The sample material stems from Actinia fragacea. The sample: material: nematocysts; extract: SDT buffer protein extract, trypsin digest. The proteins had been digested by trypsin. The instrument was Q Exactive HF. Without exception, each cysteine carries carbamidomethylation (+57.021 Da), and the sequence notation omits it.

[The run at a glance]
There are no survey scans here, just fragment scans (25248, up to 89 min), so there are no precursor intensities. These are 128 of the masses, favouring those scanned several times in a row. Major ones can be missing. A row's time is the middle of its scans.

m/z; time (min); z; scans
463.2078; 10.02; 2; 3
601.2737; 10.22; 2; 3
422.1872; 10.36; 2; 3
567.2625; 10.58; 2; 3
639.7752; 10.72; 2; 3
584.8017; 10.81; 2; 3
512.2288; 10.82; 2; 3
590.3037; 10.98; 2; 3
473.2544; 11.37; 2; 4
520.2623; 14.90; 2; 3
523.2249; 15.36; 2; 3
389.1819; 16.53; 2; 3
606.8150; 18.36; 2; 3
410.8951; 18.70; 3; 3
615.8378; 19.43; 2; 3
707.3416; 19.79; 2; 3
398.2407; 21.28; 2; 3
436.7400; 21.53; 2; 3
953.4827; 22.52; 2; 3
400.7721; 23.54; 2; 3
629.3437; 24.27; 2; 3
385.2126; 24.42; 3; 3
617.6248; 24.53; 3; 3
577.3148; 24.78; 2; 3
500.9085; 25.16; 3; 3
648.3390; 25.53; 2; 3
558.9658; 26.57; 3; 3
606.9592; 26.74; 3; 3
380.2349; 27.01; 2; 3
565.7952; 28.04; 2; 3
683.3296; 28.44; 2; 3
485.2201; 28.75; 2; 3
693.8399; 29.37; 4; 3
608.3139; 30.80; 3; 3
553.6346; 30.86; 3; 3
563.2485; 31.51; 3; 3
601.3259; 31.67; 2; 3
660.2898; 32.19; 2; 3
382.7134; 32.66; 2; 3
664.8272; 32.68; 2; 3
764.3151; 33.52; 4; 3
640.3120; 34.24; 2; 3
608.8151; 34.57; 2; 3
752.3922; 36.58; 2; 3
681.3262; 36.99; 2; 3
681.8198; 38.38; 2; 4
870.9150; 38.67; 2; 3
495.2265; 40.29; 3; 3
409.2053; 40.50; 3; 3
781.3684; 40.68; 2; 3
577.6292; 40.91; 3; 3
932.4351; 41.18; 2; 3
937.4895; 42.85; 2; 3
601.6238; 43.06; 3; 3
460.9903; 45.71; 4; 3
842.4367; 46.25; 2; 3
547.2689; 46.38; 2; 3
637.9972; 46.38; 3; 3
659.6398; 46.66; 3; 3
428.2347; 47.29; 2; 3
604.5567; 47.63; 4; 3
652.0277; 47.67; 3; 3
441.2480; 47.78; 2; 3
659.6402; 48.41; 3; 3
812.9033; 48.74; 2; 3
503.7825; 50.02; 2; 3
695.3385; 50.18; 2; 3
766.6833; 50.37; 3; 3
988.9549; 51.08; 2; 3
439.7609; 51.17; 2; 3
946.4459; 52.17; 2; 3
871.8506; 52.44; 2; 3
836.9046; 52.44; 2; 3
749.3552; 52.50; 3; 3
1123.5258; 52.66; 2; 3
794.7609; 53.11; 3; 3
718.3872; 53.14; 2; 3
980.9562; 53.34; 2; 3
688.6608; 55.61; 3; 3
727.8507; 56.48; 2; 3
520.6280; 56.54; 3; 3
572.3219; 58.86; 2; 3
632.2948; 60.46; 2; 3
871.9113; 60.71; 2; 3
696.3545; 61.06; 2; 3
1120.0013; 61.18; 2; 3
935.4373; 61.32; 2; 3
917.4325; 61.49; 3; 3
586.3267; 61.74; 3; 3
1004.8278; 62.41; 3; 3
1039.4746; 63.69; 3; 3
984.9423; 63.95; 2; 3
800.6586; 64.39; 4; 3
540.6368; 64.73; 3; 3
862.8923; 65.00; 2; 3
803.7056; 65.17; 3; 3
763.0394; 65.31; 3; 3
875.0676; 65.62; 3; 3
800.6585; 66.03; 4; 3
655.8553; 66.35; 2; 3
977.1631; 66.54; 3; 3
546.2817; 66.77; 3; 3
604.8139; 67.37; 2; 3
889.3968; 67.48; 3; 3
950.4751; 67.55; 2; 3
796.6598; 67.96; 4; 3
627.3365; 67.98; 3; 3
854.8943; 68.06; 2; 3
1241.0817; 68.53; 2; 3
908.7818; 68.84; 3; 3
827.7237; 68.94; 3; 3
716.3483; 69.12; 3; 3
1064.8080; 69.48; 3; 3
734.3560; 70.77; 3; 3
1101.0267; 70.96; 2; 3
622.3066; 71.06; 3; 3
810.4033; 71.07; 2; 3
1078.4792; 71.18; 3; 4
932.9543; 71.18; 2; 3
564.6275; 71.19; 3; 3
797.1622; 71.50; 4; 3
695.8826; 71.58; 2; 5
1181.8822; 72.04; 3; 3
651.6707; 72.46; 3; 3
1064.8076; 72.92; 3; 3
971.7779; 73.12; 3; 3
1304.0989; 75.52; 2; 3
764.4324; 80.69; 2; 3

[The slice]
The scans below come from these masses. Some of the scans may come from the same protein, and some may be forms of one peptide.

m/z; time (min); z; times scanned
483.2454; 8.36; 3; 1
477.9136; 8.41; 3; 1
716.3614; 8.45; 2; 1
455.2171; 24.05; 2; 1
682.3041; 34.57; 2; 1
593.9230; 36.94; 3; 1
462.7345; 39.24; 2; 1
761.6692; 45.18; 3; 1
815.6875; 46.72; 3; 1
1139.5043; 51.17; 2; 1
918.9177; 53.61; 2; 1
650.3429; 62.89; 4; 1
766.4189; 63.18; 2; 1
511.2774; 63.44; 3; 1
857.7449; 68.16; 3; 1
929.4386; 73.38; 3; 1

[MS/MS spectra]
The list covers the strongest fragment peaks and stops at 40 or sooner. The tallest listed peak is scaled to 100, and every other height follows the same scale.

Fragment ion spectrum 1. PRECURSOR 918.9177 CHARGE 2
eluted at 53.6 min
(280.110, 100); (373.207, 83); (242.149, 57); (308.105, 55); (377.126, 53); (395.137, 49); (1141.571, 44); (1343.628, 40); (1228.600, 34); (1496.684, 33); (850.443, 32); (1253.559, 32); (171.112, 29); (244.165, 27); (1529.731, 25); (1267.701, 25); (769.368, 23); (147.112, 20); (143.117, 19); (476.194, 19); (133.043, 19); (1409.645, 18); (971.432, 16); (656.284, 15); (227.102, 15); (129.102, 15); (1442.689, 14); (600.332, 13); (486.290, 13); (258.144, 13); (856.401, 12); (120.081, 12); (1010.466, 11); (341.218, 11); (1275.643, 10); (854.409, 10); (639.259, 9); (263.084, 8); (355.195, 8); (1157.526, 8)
Top hit: CFSVDSPDSLENIPEK (prob. 99%)
What each peak is:
147.112	y1+
373.207	y3+
486.290	y4+
600.332	y5+
1141.571	y10+
1228.600	y11+
1343.628	y12+
1442.689	y13+
1529.731	y14+
308.105	b2+
395.137	b3+
129.102	y1-H2O+
258.144	y2-H2O+
355.195	y3-H2O+
377.126	b3-H2O+
476.194	b4-H2O+
133.043	a1+
280.110	a2+
227.102	internal PE
656.284	internal PDSLEN
120.081	immonium F

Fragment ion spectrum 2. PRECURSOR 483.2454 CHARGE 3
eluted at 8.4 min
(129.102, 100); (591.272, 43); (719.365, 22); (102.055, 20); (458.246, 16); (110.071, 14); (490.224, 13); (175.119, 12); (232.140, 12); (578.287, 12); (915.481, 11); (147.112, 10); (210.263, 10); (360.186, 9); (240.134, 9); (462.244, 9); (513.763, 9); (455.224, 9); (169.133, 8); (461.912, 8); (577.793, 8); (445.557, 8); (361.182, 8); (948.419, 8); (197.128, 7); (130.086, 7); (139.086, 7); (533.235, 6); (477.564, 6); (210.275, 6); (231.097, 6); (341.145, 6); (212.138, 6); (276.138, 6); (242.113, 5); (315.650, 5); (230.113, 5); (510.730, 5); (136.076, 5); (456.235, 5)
Top hit: M(ox)KQEPVKTEEGR (prob. 99%)
What each peak is:
175.119	y1+
232.140	y2+
361.182	y3+
490.224	y4+
591.272	y5+
719.365	y6+
360.186	y6++
915.481	y8+
458.246	y8++
276.138	b2+
533.235	b4+
315.650	b5++
513.763	y9-H2O++
577.793	y10-H2O++
578.287	y10-NH3++
212.138	b2-CH4SO+
461.912	p-CH4SO+++
477.564	p-NH3+++
169.133	internal PV-CO
197.128	internal PV
231.097	internal TE
102.055	immonium E
462.244	p-CH4SO+++ M+1

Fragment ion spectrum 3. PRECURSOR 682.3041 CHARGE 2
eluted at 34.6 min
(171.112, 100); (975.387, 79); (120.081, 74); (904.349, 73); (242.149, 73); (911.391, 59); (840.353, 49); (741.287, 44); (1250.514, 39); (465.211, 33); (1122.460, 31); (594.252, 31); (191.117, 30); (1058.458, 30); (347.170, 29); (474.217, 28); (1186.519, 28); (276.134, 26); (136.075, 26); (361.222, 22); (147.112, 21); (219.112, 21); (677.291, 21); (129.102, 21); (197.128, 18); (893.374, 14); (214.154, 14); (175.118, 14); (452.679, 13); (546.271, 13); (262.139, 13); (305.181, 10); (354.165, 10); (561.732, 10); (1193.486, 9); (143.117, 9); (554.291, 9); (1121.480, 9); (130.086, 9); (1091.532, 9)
Top hit: IGAFAYM(ox)ECSAK (prob. 99%)
What each peak is:
147.112	y1+
305.181	y3+
465.211	y4+
594.252	y5+
741.287	y6+
904.349	y7+
452.679	y7++
975.387	y8+
1122.460	y9+
561.732	y9++
1193.486	y10+
1250.514	y11+
171.112	b2+
242.149	b3+
129.102	y1-H2O+
130.086	y1-NH3+
677.291	y6-CH4SO+
840.353	y7-CH4SO+
911.391	y8-CH4SO+
1058.458	y9-CH4SO+
1186.519	y11-CH4SO+
143.117	a2+
214.154	a3+
191.117	internal AF-CO
219.112	internal AF
276.134	internal GAF
347.170	internal GAFA
120.081	immonium F
136.075	immonium Y

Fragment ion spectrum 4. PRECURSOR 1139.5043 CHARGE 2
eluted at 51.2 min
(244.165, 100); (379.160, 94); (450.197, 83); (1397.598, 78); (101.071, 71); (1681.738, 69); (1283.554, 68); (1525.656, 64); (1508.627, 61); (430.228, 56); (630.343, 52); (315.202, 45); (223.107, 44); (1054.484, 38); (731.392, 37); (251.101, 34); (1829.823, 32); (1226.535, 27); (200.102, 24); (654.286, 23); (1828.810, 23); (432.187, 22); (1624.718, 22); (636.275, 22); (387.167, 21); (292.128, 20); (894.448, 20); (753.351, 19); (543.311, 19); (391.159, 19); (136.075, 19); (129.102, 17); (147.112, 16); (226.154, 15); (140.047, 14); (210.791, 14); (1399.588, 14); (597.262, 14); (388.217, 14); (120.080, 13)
Top hit: SYQAFGVQNGGDCYTSIDAPK (prob. 99%)
What each peak is:
147.112	y1+
244.165	y2+
315.202	y3+
430.228	y4+
543.311	y5+
630.343	y6+
731.392	y7+
894.448	y8+
1054.484	y9+
1226.535	y11+
1283.554	y12+
1397.598	y13+
1525.656	y14+
1624.718	y15+
1681.738	y16+
1828.810	y17+
251.101	b2+
379.160	b3+
450.197	b4+
597.262	b5+
654.286	b6+
753.351	b7+
129.102	y1-H2O+
226.154	y2-H2O+
1508.627	y14-NH3+
432.187	b4-H2O+
636.275	b6-H2O+
223.107	a2+
200.102	internal QA
292.128	internal YQ
101.071	immonium Q
120.080	immonium F
136.075	immonium Y
1829.823	y17+ M+1

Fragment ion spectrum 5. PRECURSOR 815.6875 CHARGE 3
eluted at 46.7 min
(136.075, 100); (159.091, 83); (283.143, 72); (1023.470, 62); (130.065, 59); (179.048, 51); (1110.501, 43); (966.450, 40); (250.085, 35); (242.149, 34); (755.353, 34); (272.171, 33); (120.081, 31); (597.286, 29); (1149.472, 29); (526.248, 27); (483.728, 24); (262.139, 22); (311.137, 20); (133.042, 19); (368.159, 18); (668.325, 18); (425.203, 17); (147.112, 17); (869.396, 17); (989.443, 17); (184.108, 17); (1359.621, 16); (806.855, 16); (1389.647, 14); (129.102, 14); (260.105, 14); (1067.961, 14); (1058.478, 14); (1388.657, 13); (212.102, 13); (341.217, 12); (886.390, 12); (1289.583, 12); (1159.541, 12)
Top hit: YFGIQHGGECWSGPNSAATYDK (prob. 99%)
What each peak is:
147.112	y1+
262.139	y2+
425.203	y3+
526.248	y4+
597.286	y5+
668.325	y6+
755.353	y7+
869.396	y8+
966.450	y9+
483.728	y9++
1023.470	y10+
1110.501	y11+
1067.961	y20++
311.137	b2+
368.159	b3+
989.443	b9+
1149.472	b10+
129.102	y1-H2O+
283.143	a2+
184.108	internal PN-CO
212.102	internal PN
242.149	internal IQ
120.081	immonium F
133.042	immonium C(cam)
136.075	immonium Y
159.091	immonium W

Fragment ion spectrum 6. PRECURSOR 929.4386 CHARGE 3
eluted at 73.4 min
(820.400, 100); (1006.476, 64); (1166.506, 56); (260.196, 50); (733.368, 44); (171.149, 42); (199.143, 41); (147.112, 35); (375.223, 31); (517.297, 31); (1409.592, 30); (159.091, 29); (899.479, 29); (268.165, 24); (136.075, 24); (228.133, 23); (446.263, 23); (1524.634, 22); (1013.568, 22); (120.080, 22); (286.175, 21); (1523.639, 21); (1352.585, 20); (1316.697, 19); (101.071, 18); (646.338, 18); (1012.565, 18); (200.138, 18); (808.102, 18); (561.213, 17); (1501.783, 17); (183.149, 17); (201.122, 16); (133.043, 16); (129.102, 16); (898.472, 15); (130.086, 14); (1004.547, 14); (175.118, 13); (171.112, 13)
Top hit: VVSLGYQAFGLQNGGECWSSEAADIK (prob. 99%)
What each peak is:
147.112	y1+
260.196	y2+
375.223	y3+
446.263	y4+
517.297	y5+
646.338	y6+
733.368	y7+
820.400	y8+
1006.476	y9+
1166.506	y10+
1352.585	y12+
1409.592	y13+
1523.639	y14+
199.143	b2+
286.175	b3+
129.102	y1-H2O+
130.086	y1-NH3+
268.165	b3-H2O+
171.149	a2+
171.112	internal LG
201.122	internal SL
101.071	immonium Q
120.080	immonium F
133.043	immonium C(cam)
136.075	immonium Y
159.091	immonium W
1524.634	y14+ M+1

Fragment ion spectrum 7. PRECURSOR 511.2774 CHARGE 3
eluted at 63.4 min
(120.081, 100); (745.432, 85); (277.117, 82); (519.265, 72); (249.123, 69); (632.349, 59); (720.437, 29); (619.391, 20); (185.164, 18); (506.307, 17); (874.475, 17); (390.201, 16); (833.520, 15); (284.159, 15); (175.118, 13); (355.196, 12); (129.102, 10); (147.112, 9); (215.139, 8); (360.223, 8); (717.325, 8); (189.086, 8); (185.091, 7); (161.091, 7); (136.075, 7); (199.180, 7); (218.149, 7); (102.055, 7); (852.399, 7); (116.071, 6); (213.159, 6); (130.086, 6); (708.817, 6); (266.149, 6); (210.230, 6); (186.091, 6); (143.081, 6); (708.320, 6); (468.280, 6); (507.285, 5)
Top hit: VLPSVALANCFAAAK (prob. 90%)
What each peak is:
147.112	y1+
218.149	y2+
360.223	y4+
852.399	y8+
213.159	b2+
129.102	y1-H2O+
130.086	y1-NH3+
185.164	a2+
266.149	internal PSV-H2O
284.159	internal PSV
355.196	internal PSVA
468.280	internal PSVAL
120.081	immonium F

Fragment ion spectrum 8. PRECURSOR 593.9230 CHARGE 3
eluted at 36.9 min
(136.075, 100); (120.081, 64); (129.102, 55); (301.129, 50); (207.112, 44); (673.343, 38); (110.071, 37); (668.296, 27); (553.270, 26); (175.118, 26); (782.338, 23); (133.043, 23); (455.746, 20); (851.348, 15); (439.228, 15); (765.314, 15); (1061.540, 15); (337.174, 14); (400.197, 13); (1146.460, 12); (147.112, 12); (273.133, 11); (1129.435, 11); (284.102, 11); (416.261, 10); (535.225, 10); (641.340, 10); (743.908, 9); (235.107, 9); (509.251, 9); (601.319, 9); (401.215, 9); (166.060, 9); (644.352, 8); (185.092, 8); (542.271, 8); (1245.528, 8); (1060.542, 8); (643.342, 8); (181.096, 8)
Top hit: AYYHVGCFNDNTYR (prob. 99%)
What each peak is:
175.118	y1+
439.228	y3+
553.270	y4+
668.296	y5+
782.338	y6+
1146.460	y9+
1245.528	y10+
235.107	b2+
535.225	b4+
851.348	b7+
765.314	y6-NH3+
1129.435	y9-NH3+
207.112	a2+
400.197	internal YHV
110.071	immonium H
120.081	immonium F
133.043	immonium C(cam)
136.075	immonium Y
Further peaks fit a co-eluting peptide: YHIQVCTTTPCQLR [z=3] - b2+ 301.129, y3+ 416.261, b4+ 542.271, b5+ 641.340, y5+ 673.343

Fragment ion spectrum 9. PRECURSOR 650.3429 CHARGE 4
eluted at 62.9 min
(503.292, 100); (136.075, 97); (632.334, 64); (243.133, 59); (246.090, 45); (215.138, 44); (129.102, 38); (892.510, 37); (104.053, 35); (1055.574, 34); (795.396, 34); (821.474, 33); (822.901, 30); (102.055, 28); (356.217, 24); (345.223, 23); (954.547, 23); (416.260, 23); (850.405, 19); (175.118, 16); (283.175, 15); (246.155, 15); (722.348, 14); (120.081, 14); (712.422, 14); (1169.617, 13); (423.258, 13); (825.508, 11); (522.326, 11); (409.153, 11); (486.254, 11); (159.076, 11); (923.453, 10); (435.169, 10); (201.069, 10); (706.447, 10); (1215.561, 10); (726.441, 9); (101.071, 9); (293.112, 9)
Top hit: no confident match
Some peaks fit a peptide that may have been co-isolated: MNYADAIVYLK [z=2] - b2+ 246.090, b3+ 409.153, y3+ 423.258, y4+ 522.326, y6+ 706.447, y7+ 821.474, y8+ 892.510, y9+ 1055.574, y10+ 1169.617

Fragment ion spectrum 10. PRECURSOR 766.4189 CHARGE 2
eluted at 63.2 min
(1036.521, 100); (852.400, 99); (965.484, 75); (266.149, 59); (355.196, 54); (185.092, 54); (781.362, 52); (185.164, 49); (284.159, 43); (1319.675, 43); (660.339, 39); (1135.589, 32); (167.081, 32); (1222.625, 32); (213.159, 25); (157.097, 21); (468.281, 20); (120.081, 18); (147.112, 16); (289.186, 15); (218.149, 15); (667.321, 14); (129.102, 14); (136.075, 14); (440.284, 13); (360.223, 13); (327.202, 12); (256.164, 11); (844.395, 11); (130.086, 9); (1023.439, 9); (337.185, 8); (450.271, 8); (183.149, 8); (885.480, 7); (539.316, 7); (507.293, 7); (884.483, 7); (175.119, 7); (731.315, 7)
Same neutral mass as scan 7, at another charge and at about the same time. Shared peaks include scan 7's b2+, y1+, y2+, y4+ and y8+.
Top hit: VLPSVALANCFAAAK (prob. 99%)
What each peak is:
147.112	y1+
218.149	y2+
289.186	y3+
360.223	y4+
507.293	y5+
667.321	y6+
781.362	y7+
852.400	y8+
965.484	y9+
1036.521	y10+
1135.589	y11+
1222.625	y12+
1319.675	y13+
660.339	y13++
213.159	b2+
129.102	y1-H2O+
130.086	y1-NH3+
185.164	a2+
157.097	internal PS-CO
167.081	internal PS-H2O
185.092	internal PS
256.164	internal ALA
266.149	internal PSV-H2O
284.159	internal PSV
355.196	internal PSVA
468.281	internal PSVAL
539.316	internal PSVALA
120.081	immonium F

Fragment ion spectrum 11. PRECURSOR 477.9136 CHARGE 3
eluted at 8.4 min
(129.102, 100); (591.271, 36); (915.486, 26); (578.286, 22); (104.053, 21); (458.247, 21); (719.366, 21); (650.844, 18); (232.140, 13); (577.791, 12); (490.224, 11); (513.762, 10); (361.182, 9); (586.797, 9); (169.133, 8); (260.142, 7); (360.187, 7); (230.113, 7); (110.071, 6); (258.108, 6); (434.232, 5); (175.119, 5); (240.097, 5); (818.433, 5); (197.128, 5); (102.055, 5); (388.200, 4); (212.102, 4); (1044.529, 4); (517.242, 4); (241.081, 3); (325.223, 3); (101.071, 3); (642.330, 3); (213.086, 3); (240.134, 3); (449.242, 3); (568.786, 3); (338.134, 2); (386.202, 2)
Compared with scan 2, the neutral mass is about 16.00 Da lighter. The peaks in common include scan 2's y2+, y3+, y4+, y5+, y6+, y6++, y8+ and y8++. Moved by the same mass: that scan's b2+ to 260.142, b4+ to 517.242.
Top hit: MKQEPVKTEEGR (prob. 99%)
What each peak is:
175.119	y1+
232.140	y2+
361.182	y3+
490.224	y4+
591.271	y5+
719.366	y6+
360.187	y6++
818.433	y7+
915.486	y8+
458.247	y8++
1044.529	y9+
586.797	y10++
650.844	y11++
434.232	y11+++
260.142	b2+
388.200	b3+
517.242	b4+
449.242	y8-H2O++
513.762	y9-H2O++
577.791	y10-H2O++
578.286	y10-NH3++
642.330	y11-NH3++
169.133	internal PV-CO
197.128	internal PV
230.113	internal QE-CO
240.097	internal QE-H2O
258.108	internal QE
325.223	internal PVK
386.202	internal KQE
101.071	immonium Q
102.055	immonium E
104.053	immonium M

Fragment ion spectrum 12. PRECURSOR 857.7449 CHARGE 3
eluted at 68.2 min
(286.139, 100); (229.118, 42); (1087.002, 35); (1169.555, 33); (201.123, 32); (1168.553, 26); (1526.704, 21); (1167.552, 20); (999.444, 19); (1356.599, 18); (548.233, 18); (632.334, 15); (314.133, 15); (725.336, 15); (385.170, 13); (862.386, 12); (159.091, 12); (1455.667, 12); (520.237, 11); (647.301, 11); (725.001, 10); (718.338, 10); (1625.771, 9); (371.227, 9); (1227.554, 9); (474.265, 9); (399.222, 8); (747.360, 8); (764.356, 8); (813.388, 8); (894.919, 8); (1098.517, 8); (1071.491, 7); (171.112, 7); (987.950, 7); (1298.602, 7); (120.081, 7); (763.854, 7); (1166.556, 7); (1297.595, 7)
Top hit: DLGLPTDAYVAVEEVHDDGTPTTR (prob. 99%)
What each peak is:
474.265	y4+
632.334	y6+
747.360	y7+
862.386	y8+
999.444	y9+
1098.517	y10+
1227.554	y11+
1356.599	y12+
1455.667	y13+
1526.704	y14+
763.854	y14++
1625.771	y15+
813.388	y15++
894.919	y16++
987.950	y18++
1087.002	y20++
229.118	b2+
286.139	b3+
399.222	b4+
201.123	a2+
371.227	a4+
171.112	internal LG
314.133	internal PTD
385.170	internal PTDA
548.233	internal PTDAY
647.301	internal PTDAYV
764.356	y14++ M+1

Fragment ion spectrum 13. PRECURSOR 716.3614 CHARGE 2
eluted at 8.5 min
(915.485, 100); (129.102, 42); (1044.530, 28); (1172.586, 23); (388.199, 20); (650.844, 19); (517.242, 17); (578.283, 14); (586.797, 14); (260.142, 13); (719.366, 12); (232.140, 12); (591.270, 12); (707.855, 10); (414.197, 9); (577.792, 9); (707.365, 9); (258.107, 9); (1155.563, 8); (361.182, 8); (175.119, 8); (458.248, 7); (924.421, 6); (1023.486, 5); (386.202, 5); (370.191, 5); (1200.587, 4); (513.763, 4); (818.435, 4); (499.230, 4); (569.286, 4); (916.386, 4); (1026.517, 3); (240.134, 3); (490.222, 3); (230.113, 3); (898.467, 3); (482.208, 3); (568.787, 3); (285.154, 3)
The same neutral mass as scan 11, at another charge and at about the same time. Recurring here: scan 11's y5+, y6+, y7+, y8+, y8++, y9+, y10++ and y11++.
Top hit: MKQEPVKTEEGR (prob. 90%)
What each peak is:
175.119	y1+
232.140	y2+
361.182	y3+
490.222	y4+
591.270	y5+
719.366	y6+
818.435	y7+
915.485	y8+
458.248	y8++
1044.530	y9+
1172.586	y10+
586.797	y10++
650.844	y11++
260.142	b2+
388.199	b3+
517.242	b4+
1200.587	b10+
898.467	y8-NH3+
1026.517	y9-H2O+
513.763	y9-H2O++
1155.563	y10-NH3+
577.792	y10-H2O++
578.283	y10-NH3++
370.191	b3-H2O+
499.230	b4-H2O+
707.365	p-H2O++
707.855	p-NH3++
230.113	internal QE-CO
258.107	internal QE
386.202	internal KQE

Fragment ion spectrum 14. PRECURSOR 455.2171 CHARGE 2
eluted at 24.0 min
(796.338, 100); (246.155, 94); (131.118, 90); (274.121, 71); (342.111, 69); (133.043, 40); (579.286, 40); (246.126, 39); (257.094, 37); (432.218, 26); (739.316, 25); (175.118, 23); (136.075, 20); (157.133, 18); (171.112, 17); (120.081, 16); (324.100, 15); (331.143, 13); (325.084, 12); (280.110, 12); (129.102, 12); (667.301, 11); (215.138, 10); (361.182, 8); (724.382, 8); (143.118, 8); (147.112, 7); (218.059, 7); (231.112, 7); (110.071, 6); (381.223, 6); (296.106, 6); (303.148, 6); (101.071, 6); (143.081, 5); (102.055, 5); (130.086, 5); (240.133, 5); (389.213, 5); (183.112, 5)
Top hit: IGCFADAR (prob. 99%)
What each peak is:
175.118	y1+
246.155	y2+
361.182	y3+
432.218	y4+
579.286	y5+
739.316	y6+
796.338	y7+
171.112	b2+
331.143	b3+
143.118	a2+
303.148	a3+
218.059	internal GC
120.081	immonium F
133.043	immonium C(cam)

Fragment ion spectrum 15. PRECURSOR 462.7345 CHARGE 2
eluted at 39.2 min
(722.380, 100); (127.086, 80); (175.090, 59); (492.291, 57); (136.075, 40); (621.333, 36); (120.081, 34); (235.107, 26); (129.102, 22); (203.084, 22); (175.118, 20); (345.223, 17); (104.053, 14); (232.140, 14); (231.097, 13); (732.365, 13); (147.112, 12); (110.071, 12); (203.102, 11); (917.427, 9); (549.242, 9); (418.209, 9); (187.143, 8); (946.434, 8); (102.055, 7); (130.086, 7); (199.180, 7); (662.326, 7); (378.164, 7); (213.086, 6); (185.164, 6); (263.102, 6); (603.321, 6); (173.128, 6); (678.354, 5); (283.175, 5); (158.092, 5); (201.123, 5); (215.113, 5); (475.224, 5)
Top hit: AMTEFLGR (prob. 99%)
What each peak is:
175.118	y1+
232.140	y2+
345.223	y3+
492.291	y4+
621.333	y5+
722.380	y6+
203.084	b2+
158.092	y1-NH3+
215.113	y2-NH3+
603.321	y5-H2O+
418.209	y7-H2O++
175.090	a2+
203.102	internal TE-CO
213.086	internal TE-H2O
231.097	internal TE
378.164	internal TEF
102.055	immonium E
104.053	immonium M
120.081	immonium F

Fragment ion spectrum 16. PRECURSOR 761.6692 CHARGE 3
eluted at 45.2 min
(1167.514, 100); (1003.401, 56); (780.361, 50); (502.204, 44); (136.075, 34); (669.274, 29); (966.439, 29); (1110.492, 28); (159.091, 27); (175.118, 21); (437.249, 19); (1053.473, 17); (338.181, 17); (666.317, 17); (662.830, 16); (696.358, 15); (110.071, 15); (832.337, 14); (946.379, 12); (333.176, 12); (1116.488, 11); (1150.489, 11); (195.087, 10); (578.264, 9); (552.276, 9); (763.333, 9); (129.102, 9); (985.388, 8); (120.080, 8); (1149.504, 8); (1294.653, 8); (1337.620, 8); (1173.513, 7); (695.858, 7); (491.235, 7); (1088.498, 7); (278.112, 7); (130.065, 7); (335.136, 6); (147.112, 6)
Top hit: HGVGTGCYNGLGGSWNNDVYR (prob. 99%)
What each peak is:
175.118	y1+
338.181	y2+
437.249	y3+
552.276	y4+
666.317	y5+
780.361	y6+
966.439	y7+
1053.473	y8+
1110.492	y9+
1167.514	y10+
1337.620	y12+
195.087	b2+
669.274	b7+
832.337	b8+
946.379	b9+
1003.401	b10+
502.204	b10++
1116.488	b11+
1173.513	b12+
763.333	y6-NH3+
1149.504	y10-H2O+
1150.489	y10-NH3+
491.235	b6-H2O+
985.388	b10-H2O+
278.112	internal YN
335.136	internal YNG
110.071	immonium H
136.075	immonium Y
159.091	immonium W

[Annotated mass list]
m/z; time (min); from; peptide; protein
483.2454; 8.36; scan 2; M(ox)KQEPVKTEEGR; Ras-like GTP-binding protein RHO (A0A6P8IVC8)
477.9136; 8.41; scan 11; MKQEPVKTEEGR; Ras-like GTP-binding protein RHO (A0A6P8IVC8)
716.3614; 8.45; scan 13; MKQEPVKTEEGR; Ras-like GTP-binding protein RHO (A0A6P8IVC8)
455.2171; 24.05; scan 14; IGCFADAR; Uncharacterized protein LOC116302554 (A0A6P8IME2)
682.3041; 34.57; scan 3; IGAFAYM(ox)ECSAK; Ras-like GTP-binding protein RHO (A0A6P8IVC8)
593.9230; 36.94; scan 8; AYYHVGCFNDNTYR; Uncharacterized protein LOC116302554 (A0A6P8IME2)
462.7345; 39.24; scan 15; AMTEFLGR; Uncharacterized protein LOC116302554 (A0A6P8IME2)
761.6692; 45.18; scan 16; HGVGTGCYNGLGGSWNNDVYR; Uncharacterized protein LOC116302554 (A0A6P8IME2)
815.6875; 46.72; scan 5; YFGIQHGGECWSGPNSAATYDK; Uncharacterized protein LOC116302554 (A0A6P8IME2)
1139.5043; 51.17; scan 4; SYQAFGVQNGGDCYTSIDAPK; Uncharacterized protein LOC116302554 (A0A6P8IME2)
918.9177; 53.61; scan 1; CFSVDSPDSLENIPEK; Ras-like GTP-binding protein RHO (A0A6P8IVC8)
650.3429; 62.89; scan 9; unknown; -
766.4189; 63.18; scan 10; VLPSVALANCFAAAK; Uncharacterized protein LOC116302554 (A0A6P8IME2)
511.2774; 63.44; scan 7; VLPSVALANCFAAAK; Uncharacterized protein LOC116302554 (A0A6P8IME2)
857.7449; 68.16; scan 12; DLGLPTDAYVAVEEVHDDGTPTTR; 26S proteasome non-ATPase regulatory subunit 7 (A0A6P8I663)
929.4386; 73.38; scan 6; VVSLGYQAFGLQNGGECWSSEAADIK; Uncharacterized protein LOC116302554 (A0A6P8IME2)

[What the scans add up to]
- Scans 1, 2, 3, 11 and 13: 3 peptides of Ras-like GTP-binding protein RHO (LOC116305465, A0A6P8IVC8, Actinia tenebrosa). These scans cover residues 83-98, 134-145 and 151-162 of its 192 residues.
- Scans 4, 5, 6, 7, 8, 10, 14, 15 and 16: 8 peptides of Uncharacterized protein LOC116302554 (LOC116302554, A0A6P8IME2, Actinia tenebrosa). These scans cover residues 28-35, 112-125, 147-172, 304-311, 329-349, 425-467 and 494-508 of its 645 residues.